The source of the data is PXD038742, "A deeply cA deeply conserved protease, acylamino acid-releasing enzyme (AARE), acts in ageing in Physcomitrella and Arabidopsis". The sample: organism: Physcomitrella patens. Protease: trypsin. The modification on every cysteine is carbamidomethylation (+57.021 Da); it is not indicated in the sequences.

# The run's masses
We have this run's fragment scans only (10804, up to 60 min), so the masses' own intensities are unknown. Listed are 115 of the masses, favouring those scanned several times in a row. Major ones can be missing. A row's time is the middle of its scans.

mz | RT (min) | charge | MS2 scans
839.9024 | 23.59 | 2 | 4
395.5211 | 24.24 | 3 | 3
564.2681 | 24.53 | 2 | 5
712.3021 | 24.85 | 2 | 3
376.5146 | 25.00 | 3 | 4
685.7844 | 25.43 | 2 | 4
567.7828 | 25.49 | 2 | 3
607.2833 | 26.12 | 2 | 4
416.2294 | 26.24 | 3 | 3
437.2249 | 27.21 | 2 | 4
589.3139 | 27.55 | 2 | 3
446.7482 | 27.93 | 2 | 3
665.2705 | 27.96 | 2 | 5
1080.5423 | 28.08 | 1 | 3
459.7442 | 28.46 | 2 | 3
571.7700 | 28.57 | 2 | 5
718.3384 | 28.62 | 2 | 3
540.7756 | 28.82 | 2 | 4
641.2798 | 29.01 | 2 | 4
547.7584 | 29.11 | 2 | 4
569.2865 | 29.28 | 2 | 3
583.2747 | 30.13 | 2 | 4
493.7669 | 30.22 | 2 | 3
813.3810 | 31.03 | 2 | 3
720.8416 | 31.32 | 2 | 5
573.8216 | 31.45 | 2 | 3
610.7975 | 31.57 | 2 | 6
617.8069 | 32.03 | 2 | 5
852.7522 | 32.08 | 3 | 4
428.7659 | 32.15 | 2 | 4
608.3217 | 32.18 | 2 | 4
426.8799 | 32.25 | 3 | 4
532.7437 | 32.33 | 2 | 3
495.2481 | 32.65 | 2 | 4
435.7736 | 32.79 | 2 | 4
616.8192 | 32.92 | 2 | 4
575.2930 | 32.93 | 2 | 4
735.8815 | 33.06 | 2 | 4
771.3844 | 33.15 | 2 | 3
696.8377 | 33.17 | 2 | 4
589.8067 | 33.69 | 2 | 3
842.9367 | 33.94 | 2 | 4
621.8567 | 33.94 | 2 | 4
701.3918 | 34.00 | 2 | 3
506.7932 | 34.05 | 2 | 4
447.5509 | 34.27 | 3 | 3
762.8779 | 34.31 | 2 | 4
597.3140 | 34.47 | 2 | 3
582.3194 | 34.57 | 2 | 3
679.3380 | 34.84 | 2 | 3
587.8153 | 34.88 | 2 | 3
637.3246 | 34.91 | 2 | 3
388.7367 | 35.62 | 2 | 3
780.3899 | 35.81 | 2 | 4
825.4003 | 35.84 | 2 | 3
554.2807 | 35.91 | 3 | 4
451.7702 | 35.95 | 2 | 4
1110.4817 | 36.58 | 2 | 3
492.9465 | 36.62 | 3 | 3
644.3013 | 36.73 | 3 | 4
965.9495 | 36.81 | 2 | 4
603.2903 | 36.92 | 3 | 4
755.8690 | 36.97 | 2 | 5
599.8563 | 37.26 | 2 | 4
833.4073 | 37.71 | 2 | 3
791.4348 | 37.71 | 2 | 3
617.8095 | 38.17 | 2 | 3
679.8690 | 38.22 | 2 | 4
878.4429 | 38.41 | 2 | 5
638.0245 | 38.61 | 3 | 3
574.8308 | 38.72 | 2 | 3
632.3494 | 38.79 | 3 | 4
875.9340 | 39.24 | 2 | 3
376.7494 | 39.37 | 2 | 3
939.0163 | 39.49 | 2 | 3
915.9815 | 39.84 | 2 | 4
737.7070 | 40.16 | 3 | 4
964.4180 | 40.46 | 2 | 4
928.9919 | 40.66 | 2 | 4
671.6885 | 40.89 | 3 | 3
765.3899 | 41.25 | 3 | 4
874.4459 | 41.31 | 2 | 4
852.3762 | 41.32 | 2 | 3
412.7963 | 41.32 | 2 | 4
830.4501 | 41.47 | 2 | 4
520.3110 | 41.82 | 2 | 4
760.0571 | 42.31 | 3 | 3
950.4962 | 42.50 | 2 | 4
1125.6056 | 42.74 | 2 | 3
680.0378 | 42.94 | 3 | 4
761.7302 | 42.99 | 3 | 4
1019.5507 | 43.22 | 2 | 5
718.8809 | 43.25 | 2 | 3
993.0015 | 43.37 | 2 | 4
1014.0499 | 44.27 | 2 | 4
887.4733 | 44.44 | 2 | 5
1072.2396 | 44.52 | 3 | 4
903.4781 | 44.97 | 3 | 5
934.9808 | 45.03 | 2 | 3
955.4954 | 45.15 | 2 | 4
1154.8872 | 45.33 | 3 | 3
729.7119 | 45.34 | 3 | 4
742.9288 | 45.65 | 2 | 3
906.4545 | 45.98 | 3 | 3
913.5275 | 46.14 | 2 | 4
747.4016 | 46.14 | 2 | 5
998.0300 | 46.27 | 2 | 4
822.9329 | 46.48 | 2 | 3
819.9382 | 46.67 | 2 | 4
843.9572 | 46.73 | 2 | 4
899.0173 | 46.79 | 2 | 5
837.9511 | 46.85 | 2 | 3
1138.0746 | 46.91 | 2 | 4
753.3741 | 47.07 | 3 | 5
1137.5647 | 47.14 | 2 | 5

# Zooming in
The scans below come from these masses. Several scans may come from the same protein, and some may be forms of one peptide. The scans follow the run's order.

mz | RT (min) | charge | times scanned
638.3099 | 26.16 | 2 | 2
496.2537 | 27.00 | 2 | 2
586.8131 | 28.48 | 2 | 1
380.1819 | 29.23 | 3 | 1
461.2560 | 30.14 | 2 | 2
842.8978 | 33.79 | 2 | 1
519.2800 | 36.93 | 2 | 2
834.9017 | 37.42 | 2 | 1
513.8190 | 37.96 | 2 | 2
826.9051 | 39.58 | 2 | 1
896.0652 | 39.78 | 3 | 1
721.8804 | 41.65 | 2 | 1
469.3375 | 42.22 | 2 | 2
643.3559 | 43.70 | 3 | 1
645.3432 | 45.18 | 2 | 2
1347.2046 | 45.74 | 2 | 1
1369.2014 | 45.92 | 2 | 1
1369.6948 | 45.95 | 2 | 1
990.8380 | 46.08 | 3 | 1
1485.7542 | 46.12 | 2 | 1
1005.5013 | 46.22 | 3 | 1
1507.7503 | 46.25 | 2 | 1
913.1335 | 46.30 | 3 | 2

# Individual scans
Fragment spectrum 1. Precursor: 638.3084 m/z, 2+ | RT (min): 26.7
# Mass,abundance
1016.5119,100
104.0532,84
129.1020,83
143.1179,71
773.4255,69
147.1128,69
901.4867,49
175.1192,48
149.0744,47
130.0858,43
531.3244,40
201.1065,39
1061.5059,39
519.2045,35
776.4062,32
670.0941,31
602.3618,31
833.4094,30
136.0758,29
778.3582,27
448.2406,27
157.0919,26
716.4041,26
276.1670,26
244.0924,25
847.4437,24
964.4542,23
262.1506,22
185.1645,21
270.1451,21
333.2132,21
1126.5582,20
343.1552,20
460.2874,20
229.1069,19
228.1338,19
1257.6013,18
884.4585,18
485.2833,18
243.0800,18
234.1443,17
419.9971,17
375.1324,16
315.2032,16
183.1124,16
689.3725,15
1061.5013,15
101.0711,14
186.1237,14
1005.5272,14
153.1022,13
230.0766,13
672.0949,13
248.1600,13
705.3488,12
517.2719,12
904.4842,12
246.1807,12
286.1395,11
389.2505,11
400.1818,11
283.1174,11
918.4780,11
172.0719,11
Peptide matches: {"MQDQGNAAAITR": "very strong"}
Peak identities: 175.1192 -> y(1)+, 276.1670 -> y(2)+, 389.2505 -> y(3)+, 460.2874 -> y(4)+, 531.3244 -> y(5)+, 602.3618 -> y(6)+, 716.4041 -> y(7)+, 773.4255 -> y(8)+, 901.4867 -> y(9)+, 1016.5119 -> y(10)+, 375.1324 -> b(3)+, 884.4585 -> y(9)-NH3+, 1126.5582 -> y(11)-H2O+, 243.0800 -> b(2)-NH3+, 101.0711 -> Imm-Q, 104.0532 -> Imm-M

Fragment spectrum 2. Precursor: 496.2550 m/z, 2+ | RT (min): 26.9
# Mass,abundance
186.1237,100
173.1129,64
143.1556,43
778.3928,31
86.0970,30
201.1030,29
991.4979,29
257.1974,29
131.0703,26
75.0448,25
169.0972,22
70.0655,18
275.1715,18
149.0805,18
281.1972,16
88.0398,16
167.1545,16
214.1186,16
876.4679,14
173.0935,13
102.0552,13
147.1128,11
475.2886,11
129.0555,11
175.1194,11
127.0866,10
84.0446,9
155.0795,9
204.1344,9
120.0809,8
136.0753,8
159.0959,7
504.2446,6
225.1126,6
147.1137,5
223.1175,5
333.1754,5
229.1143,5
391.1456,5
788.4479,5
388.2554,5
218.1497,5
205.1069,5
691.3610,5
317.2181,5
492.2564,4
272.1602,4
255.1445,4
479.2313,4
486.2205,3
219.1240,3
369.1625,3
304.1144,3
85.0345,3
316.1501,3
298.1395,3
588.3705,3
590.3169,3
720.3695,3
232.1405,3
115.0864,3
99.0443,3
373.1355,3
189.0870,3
Peptide matches: {"NVSTDSLAGK": "very strong"}
Peak identities: 147.1128 -> y(1)+, 204.1344 -> y(2)+, 275.1715 -> y(3)+, 388.2554 -> y(4)+, 475.2886 -> y(5)+, 590.3169 -> y(6)+, 691.3610 -> y(7)+, 778.3928 -> y(8)+, 214.1186 -> b(2)+, 186.1237 -> a(2)+, 272.1602 -> internal-SLA, 298.1395 -> internal-DSL-H2O, 304.1144 -> internal-STD, 316.1501 -> internal-DSL, 391.1456 -> internal-STDS, 86.0970 -> Imm-L/I, 88.0398 -> Imm-D

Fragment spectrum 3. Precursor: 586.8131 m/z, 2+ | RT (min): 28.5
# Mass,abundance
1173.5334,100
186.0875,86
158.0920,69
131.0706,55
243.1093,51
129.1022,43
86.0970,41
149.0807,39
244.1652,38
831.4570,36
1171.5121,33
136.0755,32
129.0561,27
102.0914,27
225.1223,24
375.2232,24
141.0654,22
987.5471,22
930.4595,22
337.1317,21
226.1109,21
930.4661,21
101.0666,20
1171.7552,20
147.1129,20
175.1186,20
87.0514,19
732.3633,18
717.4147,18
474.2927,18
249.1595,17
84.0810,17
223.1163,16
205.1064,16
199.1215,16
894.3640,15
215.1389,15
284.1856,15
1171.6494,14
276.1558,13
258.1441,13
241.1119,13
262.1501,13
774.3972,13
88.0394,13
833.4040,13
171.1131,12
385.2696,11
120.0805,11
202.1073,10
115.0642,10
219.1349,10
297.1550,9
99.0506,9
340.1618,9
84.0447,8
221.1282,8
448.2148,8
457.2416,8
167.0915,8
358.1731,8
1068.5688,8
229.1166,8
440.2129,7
Peptide matches: {"NAGVNGSVVVEK": "strong"}
Peak identities: 147.1129 -> y(1)+, 276.1558 -> y(2)+, 375.2232 -> y(3)+, 474.2927 -> y(4)+, 717.4147 -> y(7)+, 831.4570 -> y(8)+, 987.5471 -> y(10)+, 186.0875 -> b(2)+, 243.1093 -> b(3)+, 129.1022 -> y(1)-H2O+, 258.1441 -> y(2)-H2O+, 158.0920 -> a(2)+, 358.1731 -> internal-VNGS, 84.0447 -> Imm-E-H2O, 84.0810 -> Imm-K-NH3

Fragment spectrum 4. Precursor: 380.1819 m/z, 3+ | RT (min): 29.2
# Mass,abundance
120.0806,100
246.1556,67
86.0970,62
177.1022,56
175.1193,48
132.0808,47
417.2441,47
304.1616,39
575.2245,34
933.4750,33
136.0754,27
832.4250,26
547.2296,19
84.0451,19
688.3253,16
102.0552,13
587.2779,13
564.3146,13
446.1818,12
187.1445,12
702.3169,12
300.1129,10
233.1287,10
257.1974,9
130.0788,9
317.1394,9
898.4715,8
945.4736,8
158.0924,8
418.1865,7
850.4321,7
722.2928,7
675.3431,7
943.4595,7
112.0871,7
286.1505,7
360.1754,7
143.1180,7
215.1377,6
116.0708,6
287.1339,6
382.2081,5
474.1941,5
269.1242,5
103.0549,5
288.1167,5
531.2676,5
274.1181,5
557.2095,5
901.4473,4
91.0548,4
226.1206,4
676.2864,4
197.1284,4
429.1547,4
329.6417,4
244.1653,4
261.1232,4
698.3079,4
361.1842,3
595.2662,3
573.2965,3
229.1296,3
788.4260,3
Peptide matches: {"CREEFLER": "very strong"}
Peak identities: 175.1193 -> y(1)+, 304.1616 -> y(2)+, 417.2441 -> y(3)+, 564.3146 -> y(4)+, 317.1394 -> b(2)+, 446.1818 -> b(3)+, 575.2245 -> b(4)+, 288.1167 -> b(4)++, 722.2928 -> b(5)+, 158.0924 -> y(1)-NH3+, 286.1505 -> y(2)-H2O+, 287.1339 -> y(2)-NH3+, 675.3431 -> y(5)-H2O+, 300.1129 -> b(2)-NH3+, 429.1547 -> b(3)-NH3+, 557.2095 -> b(4)-H2O+, 547.2296 -> a(4)+, 84.0451 -> Imm-E-H2O, 86.0970 -> Imm-L/I, 102.0552 -> Imm-E, 112.0871 -> Imm-R-NH3, 120.0806 -> Imm-F

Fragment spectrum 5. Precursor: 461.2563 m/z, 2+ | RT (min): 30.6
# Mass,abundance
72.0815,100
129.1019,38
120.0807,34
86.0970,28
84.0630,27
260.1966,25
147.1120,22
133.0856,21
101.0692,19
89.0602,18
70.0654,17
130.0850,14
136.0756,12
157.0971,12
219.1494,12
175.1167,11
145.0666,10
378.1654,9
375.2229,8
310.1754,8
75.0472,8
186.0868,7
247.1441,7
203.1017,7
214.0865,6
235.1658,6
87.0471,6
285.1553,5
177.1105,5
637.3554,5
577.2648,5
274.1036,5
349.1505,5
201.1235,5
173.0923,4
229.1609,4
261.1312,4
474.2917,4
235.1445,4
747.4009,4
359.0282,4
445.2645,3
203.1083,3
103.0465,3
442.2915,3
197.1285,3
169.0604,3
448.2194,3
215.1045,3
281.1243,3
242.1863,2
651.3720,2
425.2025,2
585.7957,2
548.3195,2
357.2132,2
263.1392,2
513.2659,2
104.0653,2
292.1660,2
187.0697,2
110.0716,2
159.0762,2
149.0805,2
Peptide matches: {"VGQYVDIK": "very strong"}
Peak identities: 147.1120 -> y(1)+, 260.1966 -> y(2)+, 375.2229 -> y(3)+, 474.2917 -> y(4)+, 637.3554 -> y(5)+, 157.0971 -> b(2)+, 285.1553 -> b(3)+, 448.2194 -> b(4)+, 130.0850 -> y(1)-NH3+, 242.1863 -> y(2)-H2O+, 357.2132 -> y(3)-H2O+, 310.1754 -> y(5)-H2O++, 747.4009 -> y(6)-H2O+, 129.1019 -> a(2)+, 186.0868 -> internal-GQ, 215.1045 -> internal-VD, 235.1445 -> internal-YV-CO, 263.1392 -> internal-YV, 349.1505 -> internal-GQY, 378.1654 -> internal-YVD, 72.0815 -> Imm-V, 86.0970 -> Imm-L/I, 136.0756 -> Imm-Y

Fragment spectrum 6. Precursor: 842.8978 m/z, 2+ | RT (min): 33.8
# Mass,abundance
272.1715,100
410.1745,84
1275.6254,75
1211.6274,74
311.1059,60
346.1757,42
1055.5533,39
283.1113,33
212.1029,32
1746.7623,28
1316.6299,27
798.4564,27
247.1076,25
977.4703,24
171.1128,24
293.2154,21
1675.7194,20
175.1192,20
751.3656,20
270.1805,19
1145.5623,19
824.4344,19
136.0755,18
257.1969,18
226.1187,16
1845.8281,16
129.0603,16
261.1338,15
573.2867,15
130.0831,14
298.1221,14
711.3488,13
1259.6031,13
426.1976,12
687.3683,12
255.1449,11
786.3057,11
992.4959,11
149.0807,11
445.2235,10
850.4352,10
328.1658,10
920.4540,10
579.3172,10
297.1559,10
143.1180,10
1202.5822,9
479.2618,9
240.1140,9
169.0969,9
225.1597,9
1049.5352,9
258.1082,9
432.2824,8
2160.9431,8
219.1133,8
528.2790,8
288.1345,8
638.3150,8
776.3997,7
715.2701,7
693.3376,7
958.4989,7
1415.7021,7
Peptide matches: {"M[Oxidation]YVPAQEVGDM[Oxidation]ALTK": "strong"}
Peak identities: 432.2824 -> y(4)+, 579.3172 -> y(5)+, 751.3656 -> y(7)+, 850.4352 -> y(8)+, 1275.6254 -> y(12)+, 638.3150 -> y(12)++, 311.1059 -> b(2)+, 410.1745 -> b(3)+, 687.3683 -> y(7)-CH4SO+, 1211.6274 -> y(12)-CH4SO+, 247.1076 -> b(2)-CH4SO+, 346.1757 -> b(3)-CH4SO+, 283.1113 -> a(2)+, 297.1559 -> internal-PAQ, 426.1976 -> internal-PAQE, 136.0755 -> Imm-Y
Likely interfering peptide: VAVVGGGPAGGCAAETLAK/2 at m/z 842.93, with 171.1128 -> b(2)+, 270.1805 -> b(3)+, 920.4540 -> y(9)+, 977.4703 -> y(10)+, 1145.5623 -> y(12)+, 1202.5822 -> y(13)+, 1259.6031 -> y(14)+, 1316.6299 -> y(15)+, 1415.7021 -> y(16)+

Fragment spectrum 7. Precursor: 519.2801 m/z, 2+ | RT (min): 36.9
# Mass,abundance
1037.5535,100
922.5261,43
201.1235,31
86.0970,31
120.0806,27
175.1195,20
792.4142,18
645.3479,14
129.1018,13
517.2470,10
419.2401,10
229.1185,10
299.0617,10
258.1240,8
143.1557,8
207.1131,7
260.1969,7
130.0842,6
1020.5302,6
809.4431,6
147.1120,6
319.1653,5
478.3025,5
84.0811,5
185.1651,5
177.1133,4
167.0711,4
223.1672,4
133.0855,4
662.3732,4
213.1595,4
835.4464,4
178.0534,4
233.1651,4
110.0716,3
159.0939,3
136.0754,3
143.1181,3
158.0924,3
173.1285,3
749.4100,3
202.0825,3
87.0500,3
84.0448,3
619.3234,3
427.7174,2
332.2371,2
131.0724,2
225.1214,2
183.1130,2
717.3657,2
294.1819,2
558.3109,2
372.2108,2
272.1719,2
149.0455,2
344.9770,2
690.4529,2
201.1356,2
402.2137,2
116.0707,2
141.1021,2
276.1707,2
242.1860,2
Peptide matches: {"DLFSRPFR": "very strong"}
Peak identities: 175.1195 -> y(1)+, 419.2401 -> y(3)+, 662.3732 -> y(5)+, 809.4431 -> y(6)+, 922.5261 -> y(7)+, 229.1185 -> b(2)+, 619.3234 -> b(5)+, 158.0924 -> y(1)-NH3+, 402.2137 -> y(3)-NH3+, 558.3109 -> y(4)-NH3+, 645.3479 -> y(5)-NH3+, 792.4142 -> y(6)-NH3+, 201.1235 -> a(2)+, 1037.5535 -> precursor+, 86.0970 -> Imm-L/I, 120.0806 -> Imm-F

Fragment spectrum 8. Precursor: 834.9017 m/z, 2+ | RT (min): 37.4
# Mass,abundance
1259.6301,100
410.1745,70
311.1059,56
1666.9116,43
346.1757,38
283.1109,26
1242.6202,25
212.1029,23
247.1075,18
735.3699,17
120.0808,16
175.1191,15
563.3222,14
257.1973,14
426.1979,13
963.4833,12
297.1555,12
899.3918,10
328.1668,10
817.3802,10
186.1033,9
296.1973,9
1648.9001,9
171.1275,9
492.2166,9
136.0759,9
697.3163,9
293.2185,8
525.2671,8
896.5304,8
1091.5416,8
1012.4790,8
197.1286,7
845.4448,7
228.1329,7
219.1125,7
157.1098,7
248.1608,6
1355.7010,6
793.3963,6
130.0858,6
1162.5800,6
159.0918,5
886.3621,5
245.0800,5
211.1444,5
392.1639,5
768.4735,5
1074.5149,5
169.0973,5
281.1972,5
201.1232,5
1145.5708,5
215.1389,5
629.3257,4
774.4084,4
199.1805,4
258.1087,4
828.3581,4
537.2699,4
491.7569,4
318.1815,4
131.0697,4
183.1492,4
Against scan 6, this peptide measures about 15.99 Da lighter. Recurring here: scan 6's b(2)+ and b(3)+. Shifted by that mass: scan 6's y(5)+ to 563.3222, y(7)+ to 735.3699, y(12)+ to 1259.6301.
Peptide matches: {"M[Oxidation]YVPAQEVGDMALTK": "very strong"}
Peak identities: 248.1608 -> y(2)+, 563.3222 -> y(5)+, 735.3699 -> y(7)+, 963.4833 -> y(9)+, 1091.5416 -> y(10)+, 1162.5800 -> y(11)+, 1259.6301 -> y(12)+, 311.1059 -> b(2)+, 410.1745 -> b(3)+, 130.0858 -> y(1)-NH3+, 1074.5149 -> y(10)-NH3+, 537.2699 -> y(10)-H2O++, 247.1075 -> b(2)-CH4SO+, 346.1757 -> b(3)-CH4SO+, 392.1639 -> b(3)-H2O+, 283.1109 -> a(2)+, 169.0973 -> internal-PA, 197.1286 -> internal-VP, 215.1389 -> internal-LT, 258.1087 -> internal-QE, 297.1555 -> internal-PAQ, 426.1979 -> internal-PAQE, 525.2671 -> internal-PAQEV, 136.0759 -> Imm-Y

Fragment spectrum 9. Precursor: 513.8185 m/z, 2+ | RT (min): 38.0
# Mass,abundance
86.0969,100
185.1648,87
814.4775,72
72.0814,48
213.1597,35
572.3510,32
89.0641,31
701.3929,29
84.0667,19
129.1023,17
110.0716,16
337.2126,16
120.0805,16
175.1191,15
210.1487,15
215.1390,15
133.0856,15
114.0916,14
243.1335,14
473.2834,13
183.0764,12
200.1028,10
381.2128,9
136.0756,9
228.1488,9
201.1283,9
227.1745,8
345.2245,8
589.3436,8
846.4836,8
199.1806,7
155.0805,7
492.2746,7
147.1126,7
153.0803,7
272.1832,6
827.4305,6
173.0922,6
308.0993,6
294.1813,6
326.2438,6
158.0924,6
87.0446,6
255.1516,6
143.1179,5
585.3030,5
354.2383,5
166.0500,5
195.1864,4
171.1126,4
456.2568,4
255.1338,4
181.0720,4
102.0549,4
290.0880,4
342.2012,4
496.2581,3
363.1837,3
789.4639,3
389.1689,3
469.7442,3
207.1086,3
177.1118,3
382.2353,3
Peptide matches: {"VILEVQGLR": "very strong"}
Peak identities: 175.1191 -> y(1)+, 345.2245 -> y(3)+, 473.2834 -> y(4)+, 572.3510 -> y(5)+, 701.3929 -> y(6)+, 814.4775 -> y(7)+, 213.1597 -> b(2)+, 326.2438 -> b(3)+, 158.0924 -> y(1)-NH3+, 456.2568 -> y(4)-NH3+, 185.1648 -> a(2)+, 143.1179 -> internal-GL-CO, 171.1126 -> internal-GL, 199.1806 -> internal-IL-CO, 215.1390 -> internal-LE-CO, 227.1745 -> internal-IL, 243.1335 -> internal-LE, 342.2012 -> internal-LEV, 72.0814 -> Imm-V, 86.0969 -> Imm-L/I, 102.0549 -> Imm-E

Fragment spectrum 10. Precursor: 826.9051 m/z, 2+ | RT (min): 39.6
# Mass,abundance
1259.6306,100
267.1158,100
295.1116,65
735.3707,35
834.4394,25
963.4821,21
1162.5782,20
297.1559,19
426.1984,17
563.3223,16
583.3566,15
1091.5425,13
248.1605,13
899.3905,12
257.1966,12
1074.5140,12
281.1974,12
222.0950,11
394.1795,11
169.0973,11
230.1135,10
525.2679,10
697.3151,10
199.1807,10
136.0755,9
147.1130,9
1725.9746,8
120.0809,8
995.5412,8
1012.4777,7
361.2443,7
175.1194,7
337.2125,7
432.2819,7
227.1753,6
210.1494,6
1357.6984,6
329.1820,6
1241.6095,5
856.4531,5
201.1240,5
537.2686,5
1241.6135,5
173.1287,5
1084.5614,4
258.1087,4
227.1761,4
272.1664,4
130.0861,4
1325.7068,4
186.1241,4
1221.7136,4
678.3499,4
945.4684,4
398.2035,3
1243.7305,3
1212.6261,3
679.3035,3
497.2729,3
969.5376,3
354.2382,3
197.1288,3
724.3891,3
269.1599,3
Against scan 8, this peptide measures about 15.99 Da lighter. The peaks in common include scan 8's y(2)+, y(5)+, y(7)+, y(9)+, y(10)+, y(11)+ and y(12)+. Moved by the same mass: scan 8's b(2)+ to 295.1116, b(3)+ to 394.1795.
Peptide matches: {"MYVPAQEVGDMALTK": "very strong"}
Peak identities: 147.1130 -> y(1)+, 248.1605 -> y(2)+, 361.2443 -> y(3)+, 432.2819 -> y(4)+, 563.3223 -> y(5)+, 678.3499 -> y(6)+, 735.3707 -> y(7)+, 834.4394 -> y(8)+, 963.4821 -> y(9)+, 1091.5425 -> y(10)+, 1162.5782 -> y(11)+, 1259.6306 -> y(12)+, 295.1116 -> b(2)+, 394.1795 -> b(3)+, 130.0861 -> y(1)-NH3+, 945.4684 -> y(9)-H2O+, 1074.5140 -> y(10)-NH3+, 537.2686 -> y(10)-H2O++, 1241.6135 -> y(12)-H2O+, 267.1158 -> a(2)+, 169.0973 -> internal-PA, 197.1288 -> internal-VP, 258.1087 -> internal-QE, 297.1559 -> internal-PAQ, 426.1984 -> internal-PAQE, 525.2679 -> internal-PAQEV, 136.0755 -> Imm-Y
Likely interfering peptide: TQVLQDIASDPTLPR/2 at m/z 827.44, with 175.1194 -> y(1)+, 230.1135 -> b(2)+, 329.1820 -> b(3)+, 583.3566 -> y(5)+, 856.4531 -> y(8)+, 969.5376 -> y(9)+, 1084.5614 -> y(10)+, 1212.6261 -> y(11)+, 1325.7068 -> y(12)+

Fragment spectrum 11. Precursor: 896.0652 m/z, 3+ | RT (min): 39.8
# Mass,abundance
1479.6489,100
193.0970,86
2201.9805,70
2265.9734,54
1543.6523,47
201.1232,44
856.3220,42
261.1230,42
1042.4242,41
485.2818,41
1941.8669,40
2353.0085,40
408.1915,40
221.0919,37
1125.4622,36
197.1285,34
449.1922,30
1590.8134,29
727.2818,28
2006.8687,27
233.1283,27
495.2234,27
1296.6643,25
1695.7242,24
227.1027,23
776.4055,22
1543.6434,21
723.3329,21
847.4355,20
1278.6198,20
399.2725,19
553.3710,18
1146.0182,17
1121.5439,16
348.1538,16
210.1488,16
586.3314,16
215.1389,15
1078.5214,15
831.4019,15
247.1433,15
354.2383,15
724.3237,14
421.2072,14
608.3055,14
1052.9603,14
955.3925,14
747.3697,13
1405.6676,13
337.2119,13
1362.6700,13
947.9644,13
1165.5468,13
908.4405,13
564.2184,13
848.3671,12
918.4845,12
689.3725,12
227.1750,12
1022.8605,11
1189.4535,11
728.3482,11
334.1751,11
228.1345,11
Peptide matches: {"GYISPYFVTDPEKM[Oxidation]SVEYDNCR": "very strong"}
Peak identities: 449.1922 -> y(3)+, 564.2184 -> y(4)+, 727.2818 -> y(5)+, 856.3220 -> y(6)+, 955.3925 -> y(7)+, 1042.4242 -> y(8)+, 1189.4535 -> y(9)+, 1543.6523 -> y(12)+, 2265.9734 -> y(18)+, 2353.0085 -> y(19)+, 221.0919 -> b(2)+, 334.1751 -> b(3)+, 421.2072 -> b(4)+, 1125.4622 -> y(9)-CH4SO+, 1479.6489 -> y(12)-CH4SO+, 1695.7242 -> y(14)-CH4SO+, 1941.8669 -> y(16)-CH4SO+, 2201.9805 -> y(18)-CH4SO+, 193.0970 -> a(2)+, 348.1538 -> internal-SPY, 408.1915 -> internal-PYF, 495.2234 -> internal-SPYF, 608.3055 -> internal-PYFVT, 723.3329 -> internal-PYFVTD

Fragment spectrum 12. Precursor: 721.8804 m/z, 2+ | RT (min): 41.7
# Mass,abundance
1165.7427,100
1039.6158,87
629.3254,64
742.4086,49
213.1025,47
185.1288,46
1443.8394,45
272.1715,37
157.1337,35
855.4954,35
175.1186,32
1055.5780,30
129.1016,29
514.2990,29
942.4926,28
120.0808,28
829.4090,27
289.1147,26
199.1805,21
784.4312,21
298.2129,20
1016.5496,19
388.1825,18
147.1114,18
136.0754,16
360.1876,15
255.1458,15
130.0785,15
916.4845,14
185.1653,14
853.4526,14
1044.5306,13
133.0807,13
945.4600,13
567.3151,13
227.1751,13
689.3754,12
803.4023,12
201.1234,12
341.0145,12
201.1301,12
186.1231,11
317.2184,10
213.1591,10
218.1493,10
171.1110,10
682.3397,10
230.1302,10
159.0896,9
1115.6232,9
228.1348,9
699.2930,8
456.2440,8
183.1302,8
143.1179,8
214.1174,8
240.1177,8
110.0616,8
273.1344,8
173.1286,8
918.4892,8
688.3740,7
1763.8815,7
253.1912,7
Peptide matches: {"SSNVLLFDSYVAK": "very strong"}
Peak identities: 147.1114 -> y(1)+, 218.1493 -> y(2)+, 317.2184 -> y(3)+, 567.3151 -> y(5)+, 682.3397 -> y(6)+, 829.4090 -> y(7)+, 942.4926 -> y(8)+, 1055.5780 -> y(9)+, 289.1147 -> b(3)+, 388.1825 -> b(4)+, 129.1016 -> y(1)-H2O+, 201.1234 -> y(2)-NH3+, 945.4600 -> b(9)-H2O+, 360.1876 -> a(4)+, 120.0808 -> Imm-F, 136.0754 -> Imm-Y

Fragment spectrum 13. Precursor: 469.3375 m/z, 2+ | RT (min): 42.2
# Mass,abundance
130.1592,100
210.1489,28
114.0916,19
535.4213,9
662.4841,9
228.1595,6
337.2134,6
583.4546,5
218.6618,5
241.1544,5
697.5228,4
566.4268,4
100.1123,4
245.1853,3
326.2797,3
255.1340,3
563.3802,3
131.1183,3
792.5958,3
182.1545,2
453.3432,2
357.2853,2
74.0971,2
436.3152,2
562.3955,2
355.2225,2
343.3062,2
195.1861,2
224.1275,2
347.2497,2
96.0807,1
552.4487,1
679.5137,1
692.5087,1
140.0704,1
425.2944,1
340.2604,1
Peptide matches: not identified

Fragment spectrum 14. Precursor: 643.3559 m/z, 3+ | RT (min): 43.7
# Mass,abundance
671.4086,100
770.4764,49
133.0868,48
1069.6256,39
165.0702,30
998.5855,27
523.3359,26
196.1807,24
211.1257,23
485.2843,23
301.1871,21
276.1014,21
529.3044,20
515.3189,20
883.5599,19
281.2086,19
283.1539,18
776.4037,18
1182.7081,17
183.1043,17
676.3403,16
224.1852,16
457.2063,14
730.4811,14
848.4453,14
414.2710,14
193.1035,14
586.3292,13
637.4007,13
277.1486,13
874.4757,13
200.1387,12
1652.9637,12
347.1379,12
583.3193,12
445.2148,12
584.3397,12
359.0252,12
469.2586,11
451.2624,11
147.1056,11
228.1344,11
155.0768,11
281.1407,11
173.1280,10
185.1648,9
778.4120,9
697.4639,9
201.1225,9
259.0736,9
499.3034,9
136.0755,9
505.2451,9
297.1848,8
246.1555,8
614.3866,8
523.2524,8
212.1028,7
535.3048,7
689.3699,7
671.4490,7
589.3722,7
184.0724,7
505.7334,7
Peptide matches: {"M[Oxidation]QAGVDKLADLVGVTLGPK": "very strong"}
Peak identities: 301.1871 -> y(3)+, 414.2710 -> y(4)+, 515.3189 -> y(5)+, 614.3866 -> y(6)+, 671.4086 -> y(7)+, 770.4764 -> y(8)+, 883.5599 -> y(9)+, 998.5855 -> y(10)+, 1069.6256 -> y(11)+, 1182.7081 -> y(12)+, 1652.9637 -> y(17)+, 276.1014 -> b(2)+, 347.1379 -> b(3)+, 523.2524 -> b(10)++, 212.1028 -> b(2)-CH4SO+, 259.0736 -> b(2)-NH3+, 228.1344 -> internal-AGV

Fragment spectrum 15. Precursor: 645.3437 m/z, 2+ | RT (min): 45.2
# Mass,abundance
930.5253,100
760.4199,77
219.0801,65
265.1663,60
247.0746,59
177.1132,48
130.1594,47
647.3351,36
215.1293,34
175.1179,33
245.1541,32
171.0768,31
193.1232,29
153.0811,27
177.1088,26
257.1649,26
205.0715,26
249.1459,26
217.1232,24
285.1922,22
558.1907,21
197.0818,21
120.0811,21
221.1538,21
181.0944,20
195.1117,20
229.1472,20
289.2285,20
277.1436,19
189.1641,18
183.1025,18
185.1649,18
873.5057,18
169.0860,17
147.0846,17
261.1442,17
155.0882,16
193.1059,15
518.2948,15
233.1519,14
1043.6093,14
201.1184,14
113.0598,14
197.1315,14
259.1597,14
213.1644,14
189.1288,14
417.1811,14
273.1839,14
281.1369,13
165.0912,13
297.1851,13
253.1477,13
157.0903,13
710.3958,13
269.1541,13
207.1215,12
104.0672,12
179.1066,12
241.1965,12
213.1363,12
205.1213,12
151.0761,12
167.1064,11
Peptide matches: {"DMIGILEETIR": "very strong"}
Peak identities: 175.1179 -> y(1)+, 518.2948 -> y(4)+, 647.3351 -> y(5)+, 760.4199 -> y(6)+, 873.5057 -> y(7)+, 930.5253 -> y(8)+, 1043.6093 -> y(9)+, 247.0746 -> b(2)+, 417.1811 -> b(4)+, 219.0801 -> a(2)+

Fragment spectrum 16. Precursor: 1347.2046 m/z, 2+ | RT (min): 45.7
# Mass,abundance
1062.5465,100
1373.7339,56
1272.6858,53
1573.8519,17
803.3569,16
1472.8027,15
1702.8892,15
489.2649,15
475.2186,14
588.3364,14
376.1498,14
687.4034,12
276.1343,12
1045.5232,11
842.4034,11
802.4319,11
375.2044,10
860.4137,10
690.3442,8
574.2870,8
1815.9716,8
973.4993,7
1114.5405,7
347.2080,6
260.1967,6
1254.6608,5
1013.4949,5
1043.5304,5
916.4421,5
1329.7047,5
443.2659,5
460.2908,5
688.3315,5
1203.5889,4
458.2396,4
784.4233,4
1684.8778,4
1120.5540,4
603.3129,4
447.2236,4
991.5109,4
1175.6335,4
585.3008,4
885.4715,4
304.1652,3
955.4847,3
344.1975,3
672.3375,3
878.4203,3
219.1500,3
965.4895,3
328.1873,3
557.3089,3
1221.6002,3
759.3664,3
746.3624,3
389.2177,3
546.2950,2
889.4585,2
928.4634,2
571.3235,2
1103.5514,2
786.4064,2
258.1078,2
Peptide matches: {"AGFVLDSSTLETVTPIPYDVVNDLK": "very strong"}
Peak identities: 260.1967 -> y(2)+, 489.2649 -> y(4)+, 588.3364 -> y(5)+, 687.4034 -> y(6)+, 802.4319 -> y(7)+, 965.4895 -> y(8)+, 1062.5465 -> y(9)+, 1175.6335 -> y(10)+, 1272.6858 -> y(11)+, 1373.7339 -> y(12)+, 1472.8027 -> y(13)+, 1573.8519 -> y(14)+, 1702.8892 -> y(15)+, 1815.9716 -> y(16)+, 1103.5514 -> y(20)++, 276.1343 -> b(3)+, 375.2044 -> b(4)+, 603.3129 -> b(6)+, 690.3442 -> b(7)+, 878.4203 -> b(9)+, 991.5109 -> b(10)+, 1120.5540 -> b(11)+, 1221.6002 -> b(12)+, 784.4233 -> y(7)-H2O+, 1045.5232 -> y(9)-NH3+, 1254.6608 -> y(11)-H2O+, 1684.8778 -> y(15)-H2O+, 585.3008 -> b(6)-H2O+, 672.3375 -> b(7)-H2O+, 759.3664 -> b(8)-H2O+, 860.4137 -> b(9)-H2O+, 973.4993 -> b(10)-H2O+, 1203.5889 -> b(12)-H2O+, 347.2080 -> a(4)+, 304.1652 -> internal-GFV, 328.1873 -> internal-VLD, 376.1498 -> internal-PYD, 475.2186 -> internal-PYDV, 574.2870 -> internal-PYDVV, 688.3315 -> internal-PYDVVN

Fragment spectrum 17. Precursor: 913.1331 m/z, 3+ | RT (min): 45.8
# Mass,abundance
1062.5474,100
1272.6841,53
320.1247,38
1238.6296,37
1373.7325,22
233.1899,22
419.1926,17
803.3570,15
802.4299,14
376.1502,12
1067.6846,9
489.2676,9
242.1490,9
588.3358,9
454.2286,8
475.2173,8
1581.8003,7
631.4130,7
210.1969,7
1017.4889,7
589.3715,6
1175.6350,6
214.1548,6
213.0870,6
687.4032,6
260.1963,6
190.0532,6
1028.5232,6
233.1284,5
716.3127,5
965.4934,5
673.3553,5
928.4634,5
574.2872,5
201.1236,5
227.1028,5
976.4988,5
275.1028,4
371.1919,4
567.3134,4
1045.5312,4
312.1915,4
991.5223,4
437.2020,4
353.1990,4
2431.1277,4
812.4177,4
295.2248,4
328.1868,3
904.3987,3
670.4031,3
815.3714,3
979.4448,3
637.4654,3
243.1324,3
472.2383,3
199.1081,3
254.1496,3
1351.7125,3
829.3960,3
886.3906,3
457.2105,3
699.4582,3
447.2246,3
Peptide matches: {"DGFVLDSSTLETVTPIPYDVVNDLK": "very strong"}
Peak identities: 260.1963 -> y(2)+, 489.2676 -> y(4)+, 588.3358 -> y(5)+, 687.4032 -> y(6)+, 802.4299 -> y(7)+, 965.4934 -> y(8)+, 1062.5474 -> y(9)+, 1175.6350 -> y(10)+, 1272.6841 -> y(11)+, 1373.7325 -> y(12)+, 320.1247 -> b(3)+, 419.1926 -> b(4)+, 472.2383 -> y(4)-NH3+, 803.3570 -> b(8)-H2O+, 904.3987 -> b(9)-H2O+, 1017.4889 -> b(10)-H2O+, 199.1081 -> internal-TP, 201.1236 -> internal-TV, 243.1324 -> internal-LE, 312.1915 -> internal-TPI, 328.1868 -> internal-VLD, 376.1502 -> internal-PYD, 475.2173 -> internal-PYDV, 574.2872 -> internal-PYDVV

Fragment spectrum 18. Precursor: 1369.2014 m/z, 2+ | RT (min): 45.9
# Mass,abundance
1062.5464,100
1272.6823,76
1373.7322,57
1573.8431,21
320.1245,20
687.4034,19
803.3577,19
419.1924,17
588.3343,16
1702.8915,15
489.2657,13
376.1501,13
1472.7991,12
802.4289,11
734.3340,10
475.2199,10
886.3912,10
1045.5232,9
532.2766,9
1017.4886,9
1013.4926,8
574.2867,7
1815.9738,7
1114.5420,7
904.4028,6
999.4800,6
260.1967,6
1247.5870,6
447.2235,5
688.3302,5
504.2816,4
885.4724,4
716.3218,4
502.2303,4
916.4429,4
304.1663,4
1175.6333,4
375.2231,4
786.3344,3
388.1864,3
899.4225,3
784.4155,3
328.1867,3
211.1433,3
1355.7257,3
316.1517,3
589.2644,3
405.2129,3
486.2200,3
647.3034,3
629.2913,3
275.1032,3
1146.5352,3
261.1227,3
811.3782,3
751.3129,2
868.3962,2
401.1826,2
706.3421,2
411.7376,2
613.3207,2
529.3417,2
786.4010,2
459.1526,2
The same neutral mass as scan 17, in a different charge state and at about the same time. The peaks in common include that scan's y(4)+, y(5)+, y(6)+, y(7)+, y(9)+, y(10)+, y(11)+ and y(12)+.
Peptide matches: {"DGFVLDSSTLETVTPIPYDVVNDLK": "very strong"}
Peak identities: 260.1967 -> y(2)+, 375.2231 -> y(3)+, 489.2657 -> y(4)+, 588.3343 -> y(5)+, 687.4034 -> y(6)+, 802.4289 -> y(7)+, 1062.5464 -> y(9)+, 1175.6333 -> y(10)+, 1272.6823 -> y(11)+, 1373.7322 -> y(12)+, 1472.7991 -> y(13)+, 1573.8431 -> y(14)+, 1702.8915 -> y(15)+, 1815.9738 -> y(16)+, 320.1245 -> b(3)+, 419.1924 -> b(4)+, 532.2766 -> b(5)+, 647.3034 -> b(6)+, 734.3340 -> b(7)+, 784.4155 -> y(7)-H2O+, 1045.5232 -> y(9)-NH3+, 1355.7257 -> y(12)-H2O+, 401.1826 -> b(4)-H2O+, 629.2913 -> b(6)-H2O+, 716.3218 -> b(7)-H2O+, 803.3577 -> b(8)-H2O+, 904.4028 -> b(9)-H2O+, 1017.4886 -> b(10)-H2O+, 1146.5352 -> b(11)-H2O+, 1247.5870 -> b(12)-H2O+, 504.2816 -> a(5)+, 706.3421 -> a(7)+, 211.1433 -> internal-PI, 261.1227 -> internal-PY, 304.1663 -> internal-GFV, 316.1517 -> internal-LDS, 328.1867 -> internal-VLD, 376.1501 -> internal-PYD, 475.2199 -> internal-PYDV, 574.2867 -> internal-PYDVV, 688.3302 -> internal-PYDVVN

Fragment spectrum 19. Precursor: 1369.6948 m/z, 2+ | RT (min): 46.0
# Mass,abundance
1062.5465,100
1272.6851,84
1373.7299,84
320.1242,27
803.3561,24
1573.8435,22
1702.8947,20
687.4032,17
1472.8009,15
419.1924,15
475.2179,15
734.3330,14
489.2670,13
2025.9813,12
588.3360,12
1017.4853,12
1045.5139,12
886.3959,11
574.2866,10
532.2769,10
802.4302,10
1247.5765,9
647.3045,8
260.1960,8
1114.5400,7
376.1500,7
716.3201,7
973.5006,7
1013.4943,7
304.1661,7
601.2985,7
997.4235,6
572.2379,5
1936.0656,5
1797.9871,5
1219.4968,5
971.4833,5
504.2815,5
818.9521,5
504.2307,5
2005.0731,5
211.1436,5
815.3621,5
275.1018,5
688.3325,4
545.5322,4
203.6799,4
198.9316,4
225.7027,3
Peptide matches: {"DGFVLDSSTLETVTPIPYDVVNDLK isolated at M+1": "very strong"}
Peak identities: 260.1960 -> y(2)+, 489.2670 -> y(4)+, 588.3360 -> y(5)+, 687.4032 -> y(6)+, 802.4302 -> y(7)+, 1062.5465 -> y(9)+, 1272.6851 -> y(11)+, 1373.7299 -> y(12)+, 1472.8009 -> y(13)+, 1573.8435 -> y(14)+, 1702.8947 -> y(15)+, 320.1242 -> b(3)+, 419.1924 -> b(4)+, 532.2769 -> b(5)+, 647.3045 -> b(6)+, 734.3330 -> b(7)+, 1045.5139 -> y(9)-NH3+, 716.3201 -> b(7)-H2O+, 803.3561 -> b(8)-H2O+, 1017.4853 -> b(10)-H2O+, 1247.5765 -> b(12)-H2O+, 504.2815 -> a(5)+, 211.1436 -> internal-PI, 304.1661 -> internal-GFV, 376.1500 -> internal-PYD, 475.2179 -> internal-PYDV, 574.2866 -> internal-PYDVV, 688.3325 -> internal-PYDVVN

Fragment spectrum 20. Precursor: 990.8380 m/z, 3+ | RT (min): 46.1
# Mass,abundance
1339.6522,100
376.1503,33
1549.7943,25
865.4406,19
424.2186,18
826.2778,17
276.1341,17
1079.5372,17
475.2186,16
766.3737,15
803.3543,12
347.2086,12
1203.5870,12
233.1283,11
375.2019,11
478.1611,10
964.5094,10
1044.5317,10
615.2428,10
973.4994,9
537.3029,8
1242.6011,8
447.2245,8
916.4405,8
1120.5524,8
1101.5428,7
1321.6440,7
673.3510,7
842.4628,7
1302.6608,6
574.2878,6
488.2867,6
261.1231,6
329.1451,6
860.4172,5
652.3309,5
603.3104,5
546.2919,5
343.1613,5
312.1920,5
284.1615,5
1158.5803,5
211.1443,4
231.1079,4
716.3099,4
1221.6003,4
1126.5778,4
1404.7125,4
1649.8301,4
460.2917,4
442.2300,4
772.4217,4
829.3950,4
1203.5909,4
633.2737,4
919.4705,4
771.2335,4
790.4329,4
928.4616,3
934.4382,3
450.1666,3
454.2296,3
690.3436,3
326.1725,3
Compared with scan 16, the neutral mass is about 277.10 Da heavier. Recurring here: scan 16's b(3)+, b(4)+, b(6)+, b(7)+, b(11)+ and b(12)+. Moved by the same mass: scan 16's y(2)+ to 537.3029 (y(5)+ here), y(4)+ to 766.3737 (y(7)+ here), y(5)+ to 865.4406 (y(8)+ here), y(6)+ to 964.5094 (y(9)+ here), y(7)+ to 1079.5372 (y(10)+ here).
Peptide matches: {"AGFVLDSSTLETVTPIPYDVVNDLKGGY": "very strong"}
Peak identities: 424.2186 -> y(4)+, 537.3029 -> y(5)+, 652.3309 -> y(6)+, 766.3737 -> y(7)+, 865.4406 -> y(8)+, 964.5094 -> y(9)+, 1079.5372 -> y(10)+, 1242.6011 -> y(11)+, 1339.6522 -> y(12)+, 1549.7943 -> y(14)+, 276.1341 -> b(3)+, 375.2019 -> b(4)+, 488.2867 -> b(5)+, 603.3104 -> b(6)+, 690.3436 -> b(7)+, 1120.5524 -> b(11)+, 1221.6003 -> b(12)+, 1321.6440 -> y(12)-H2O+, 860.4172 -> b(9)-H2O+, 973.4994 -> b(10)-H2O+, 1203.5909 -> b(12)-H2O+, 1302.6608 -> b(13)-H2O+, 347.2086 -> a(4)+, 460.2917 -> a(5)+, 211.1443 -> internal-PI, 233.1283 -> internal-PY-CO, 261.1231 -> internal-PY, 312.1920 -> internal-TPI, 329.1451 -> internal-VND, 343.1613 -> internal-NDL, 376.1503 -> internal-PYD, 442.2300 -> internal-VNDL, 475.2186 -> internal-PYDV, 574.2878 -> internal-PYDVV

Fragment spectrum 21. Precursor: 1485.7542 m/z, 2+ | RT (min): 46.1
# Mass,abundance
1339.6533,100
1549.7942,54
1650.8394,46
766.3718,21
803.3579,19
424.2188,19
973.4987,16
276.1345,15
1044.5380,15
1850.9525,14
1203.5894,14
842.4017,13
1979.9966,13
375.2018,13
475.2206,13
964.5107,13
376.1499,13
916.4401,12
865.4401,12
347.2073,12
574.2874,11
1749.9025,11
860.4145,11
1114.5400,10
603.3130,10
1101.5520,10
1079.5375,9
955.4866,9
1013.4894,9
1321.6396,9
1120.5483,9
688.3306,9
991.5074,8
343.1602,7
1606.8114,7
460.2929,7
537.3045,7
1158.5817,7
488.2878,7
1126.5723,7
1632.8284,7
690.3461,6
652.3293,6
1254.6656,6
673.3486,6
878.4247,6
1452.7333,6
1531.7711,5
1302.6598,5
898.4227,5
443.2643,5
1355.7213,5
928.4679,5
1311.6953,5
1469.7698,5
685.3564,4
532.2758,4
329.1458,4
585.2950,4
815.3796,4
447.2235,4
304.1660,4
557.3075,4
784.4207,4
Same neutral mass as scan 20, in a different charge state and at about the same time. Shared peaks include that scan's y(5)+, y(6)+, y(7)+, y(8)+, y(9)+, y(10)+, y(12)+ and y(14)+.
Peptide matches: {"AGFVLDSSTLETVTPIPYDVVNDLKGGY": "very strong"}
Peak identities: 424.2188 -> y(4)+, 537.3045 -> y(5)+, 652.3293 -> y(6)+, 766.3718 -> y(7)+, 865.4401 -> y(8)+, 964.5107 -> y(9)+, 1079.5375 -> y(10)+, 1339.6533 -> y(12)+, 1452.7333 -> y(13)+, 1549.7942 -> y(14)+, 1650.8394 -> y(15)+, 1749.9025 -> y(16)+, 1850.9525 -> y(17)+, 1979.9966 -> y(18)+, 276.1345 -> b(3)+, 375.2018 -> b(4)+, 488.2878 -> b(5)+, 603.3130 -> b(6)+, 690.3461 -> b(7)+, 878.4247 -> b(9)+, 991.5074 -> b(10)+, 1120.5483 -> b(11)+, 1321.6396 -> y(12)-H2O+, 1531.7711 -> y(14)-H2O+, 1632.8284 -> y(15)-H2O+, 860.4145 -> b(9)-H2O+, 973.4987 -> b(10)-H2O+, 1203.5894 -> b(12)-H2O+, 1302.6598 -> b(13)-H2O+, 347.2073 -> a(4)+, 460.2929 -> a(5)+, 304.1660 -> internal-GFV, 329.1458 -> internal-VND, 343.1602 -> internal-NDL, 376.1499 -> internal-PYD, 475.2206 -> internal-PYDV, 574.2874 -> internal-PYDVV, 685.3564 -> internal-PIPYDV, 688.3306 -> internal-PYDVVN

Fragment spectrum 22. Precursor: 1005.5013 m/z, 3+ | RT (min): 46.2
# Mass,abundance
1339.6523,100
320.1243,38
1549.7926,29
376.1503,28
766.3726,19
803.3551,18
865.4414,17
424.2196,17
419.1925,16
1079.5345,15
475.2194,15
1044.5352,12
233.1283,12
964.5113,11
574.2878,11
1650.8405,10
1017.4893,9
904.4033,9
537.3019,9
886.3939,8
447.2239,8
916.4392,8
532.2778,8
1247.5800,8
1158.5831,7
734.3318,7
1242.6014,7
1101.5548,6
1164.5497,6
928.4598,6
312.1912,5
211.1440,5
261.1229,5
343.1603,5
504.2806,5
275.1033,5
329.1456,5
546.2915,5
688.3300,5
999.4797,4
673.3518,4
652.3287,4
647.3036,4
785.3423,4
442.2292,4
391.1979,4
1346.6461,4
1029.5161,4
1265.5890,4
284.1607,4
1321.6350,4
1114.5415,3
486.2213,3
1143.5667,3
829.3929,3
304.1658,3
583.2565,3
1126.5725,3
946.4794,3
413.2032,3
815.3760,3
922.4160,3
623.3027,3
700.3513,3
Relative to scan 18, the neutral mass is about 277.09 Da heavier. Recurring here: that scan's b(3)+, b(4)+, b(5)+, b(6)+ and b(7)+. Moved by the same mass: scan 18's y(2)+ to 537.3019 (y(5)+ here), y(3)+ to 652.3287 (y(6)+ here), y(4)+ to 766.3726 (y(7)+ here), y(5)+ to 865.4414 (y(8)+ here), y(6)+ to 964.5113 (y(9)+ here).
Peptide matches: {"DGFVLDSSTLETVTPIPYDVVNDLKGGY": "very strong"}
Peak identities: 424.2196 -> y(4)+, 537.3019 -> y(5)+, 652.3287 -> y(6)+, 766.3726 -> y(7)+, 865.4414 -> y(8)+, 964.5113 -> y(9)+, 1079.5345 -> y(10)+, 1242.6014 -> y(11)+, 1339.6523 -> y(12)+, 1549.7926 -> y(14)+, 1650.8405 -> y(15)+, 320.1243 -> b(3)+, 419.1925 -> b(4)+, 532.2778 -> b(5)+, 647.3036 -> b(6)+, 734.3318 -> b(7)+, 922.4160 -> b(9)+, 1164.5497 -> b(11)+, 1265.5890 -> b(12)+, 1321.6350 -> y(12)-H2O+, 803.3551 -> b(8)-H2O+, 904.4033 -> b(9)-H2O+, 1017.4893 -> b(10)-H2O+, 1247.5800 -> b(12)-H2O+, 1346.6461 -> b(13)-H2O+, 391.1979 -> a(4)+, 504.2806 -> a(5)+, 211.1440 -> internal-PI, 233.1283 -> internal-PY-CO, 261.1229 -> internal-PY, 304.1658 -> internal-GFV, 312.1912 -> internal-TPI, 329.1456 -> internal-VND, 343.1603 -> internal-NDL, 376.1503 -> internal-PYD, 442.2292 -> internal-VNDL, 475.2194 -> internal-PYDV, 574.2878 -> internal-PYDVV, 688.3300 -> internal-PYDVVN

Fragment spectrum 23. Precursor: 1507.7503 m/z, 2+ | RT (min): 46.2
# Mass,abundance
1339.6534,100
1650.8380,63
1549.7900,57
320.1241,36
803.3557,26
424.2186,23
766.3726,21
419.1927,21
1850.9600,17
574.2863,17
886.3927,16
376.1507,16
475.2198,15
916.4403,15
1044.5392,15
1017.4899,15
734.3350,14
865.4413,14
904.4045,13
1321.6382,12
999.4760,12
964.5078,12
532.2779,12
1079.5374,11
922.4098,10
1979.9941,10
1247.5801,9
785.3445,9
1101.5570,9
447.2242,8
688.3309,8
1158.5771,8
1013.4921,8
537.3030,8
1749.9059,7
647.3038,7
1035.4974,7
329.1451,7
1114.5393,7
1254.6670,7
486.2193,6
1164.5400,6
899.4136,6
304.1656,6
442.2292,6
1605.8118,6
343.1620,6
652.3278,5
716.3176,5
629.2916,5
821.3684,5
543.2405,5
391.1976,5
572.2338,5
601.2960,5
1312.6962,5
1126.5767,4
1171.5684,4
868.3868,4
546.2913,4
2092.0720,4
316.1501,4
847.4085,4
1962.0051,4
Same neutral mass as scan 22, in a different charge state and at about the same time. The peaks in common include that scan's y(6)+, y(7)+, y(8)+, y(9)+, y(10)+, y(12)+, y(14)+ and y(15)+.
Peptide matches: {"DGFVLDSSTLETVTPIPYDVVNDLKGGY": "very strong"}
Peak identities: 424.2186 -> y(4)+, 537.3030 -> y(5)+, 652.3278 -> y(6)+, 766.3726 -> y(7)+, 865.4413 -> y(8)+, 964.5078 -> y(9)+, 1079.5374 -> y(10)+, 1339.6534 -> y(12)+, 1549.7900 -> y(14)+, 1650.8380 -> y(15)+, 1749.9059 -> y(16)+, 1850.9600 -> y(17)+, 1979.9941 -> y(18)+, 320.1241 -> b(3)+, 419.1927 -> b(4)+, 532.2779 -> b(5)+, 647.3038 -> b(6)+, 734.3350 -> b(7)+, 821.3684 -> b(8)+, 922.4098 -> b(9)+, 1035.4974 -> b(10)+, 1164.5400 -> b(11)+, 1321.6382 -> y(12)-H2O+, 629.2916 -> b(6)-H2O+, 803.3557 -> b(8)-H2O+, 904.4045 -> b(9)-H2O+, 1017.4899 -> b(10)-H2O+, 1247.5801 -> b(12)-H2O+, 391.1976 -> a(4)+, 304.1656 -> internal-GFV, 316.1501 -> internal-LDS, 329.1451 -> internal-VND, 343.1620 -> internal-NDL, 376.1507 -> internal-PYD, 442.2292 -> internal-VNDL, 475.2198 -> internal-PYDV, 574.2863 -> internal-PYDVV, 688.3309 -> internal-PYDVVN

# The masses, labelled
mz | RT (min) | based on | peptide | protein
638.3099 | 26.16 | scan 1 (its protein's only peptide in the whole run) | MQDQGNAAAITR | Uncharacterized protein (A9SPH7) (rests on one peptide)
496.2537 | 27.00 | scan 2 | NVSTDSLAGK | Ribosome production factor 2 homolog (A0A2K1KP40)
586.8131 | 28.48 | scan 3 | NAGVNGSVVVEK | RuBisCO large subunit-binding protein subunit beta, chloroplastic (A9RLL2)
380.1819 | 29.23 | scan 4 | CREEFLER | 60S ribosomal protein L21 (A9SRC4)
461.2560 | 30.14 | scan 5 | VGQYVDIK | 60S ribosomal protein L21 (A9SRC4)
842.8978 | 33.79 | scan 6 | M[Oxidation]YVPAQEVGDM[Oxidation]ALTK | Ribosome production factor 2 homolog (A0A2K1KP40)
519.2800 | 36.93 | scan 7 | DLFSRPFR | 60S ribosomal protein L21 (A9SRC4)
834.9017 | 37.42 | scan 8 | M[Oxidation]YVPAQEVGDMALTK | Ribosome production factor 2 homolog (A0A2K1KP40)
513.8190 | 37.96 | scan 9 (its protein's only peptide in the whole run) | VILEVQGLR | ABC transporter domain-containing protein (A9SDL5) (rests on one peptide)
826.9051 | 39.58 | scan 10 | MYVPAQEVGDMALTK | Ribosome production factor 2 homolog (A0A2K1KP40)
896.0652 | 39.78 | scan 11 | GYISPYFVTDPEKM[Oxidation]SVEYDNCR | RuBisCO large subunit-binding protein subunit beta, chloroplastic (A9RLL2)
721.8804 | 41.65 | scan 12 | SSNVLLFDSYVAK | Protein kinase domain-containing protein (A0A2K1KBC1)
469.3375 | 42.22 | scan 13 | no label | -
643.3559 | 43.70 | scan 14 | M[Oxidation]QAGVDKLADLVGVTLGPK | RuBisCO large subunit-binding protein subunit beta, chloroplastic (A9RLL2)
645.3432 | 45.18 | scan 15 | DMIGILEETIR | RuBisCO large subunit-binding protein subunit beta, chloroplastic (A9RLL2)
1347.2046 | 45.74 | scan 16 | AGFVLDSSTLETVTPIPYDVVNDLK | 60S ribosomal protein L21 (A9SRC4)
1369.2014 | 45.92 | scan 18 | DGFVLDSSTLETVTPIPYDVVNDLK | a variant or close relative of 60S ribosomal protein L21 (A9SRC4)
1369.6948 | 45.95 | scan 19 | DGFVLDSSTLETVTPIPYDVVNDLK isolated at M+1 | a variant or close relative of 60S ribosomal protein L21 (A9SRC4)
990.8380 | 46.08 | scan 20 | AGFVLDSSTLETVTPIPYDVVNDLKGGY | 60S ribosomal protein L21 (A9SRC4)
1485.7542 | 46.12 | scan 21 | AGFVLDSSTLETVTPIPYDVVNDLKGGY | 60S ribosomal protein L21 (A9SRC4)
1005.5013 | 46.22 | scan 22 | DGFVLDSSTLETVTPIPYDVVNDLKGGY | a variant or close relative of 60S ribosomal protein L21 (A9SRC4)
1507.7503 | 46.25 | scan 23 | DGFVLDSSTLETVTPIPYDVVNDLKGGY | a variant or close relative of 60S ribosomal protein L21 (A9SRC4)
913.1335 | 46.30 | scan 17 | DGFVLDSSTLETVTPIPYDVVNDLK | a variant or close relative of 60S ribosomal protein L21 (A9SRC4)

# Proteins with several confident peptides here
- Scans 2, 6, 8 and 10: 2 peptides of Ribosome production factor 2 homolog (LOC112281228, A0A2K1KP40, Physcomitrium patens). These scans cover residues 258-267 and 271-285 of its 337 residues.
- Scans 3, 11, 14 and 15: 4 peptides of RuBisCO large subunit-binding protein subunit beta, chloroplastic (LOC112293635, A9RLL2, Physcomitrium patens). These scans cover residues 75-93, 256-277, 290-300 and 517-528 of its 604 residues.
- Scans 4, 5, 7, 16, 17, 18, 19, 20, 21, 22 and 23: 7 peptides of 60S ribosomal protein L21 (LOC112290858, A9SRC4, Physcomitrium patens) or of its close relatives.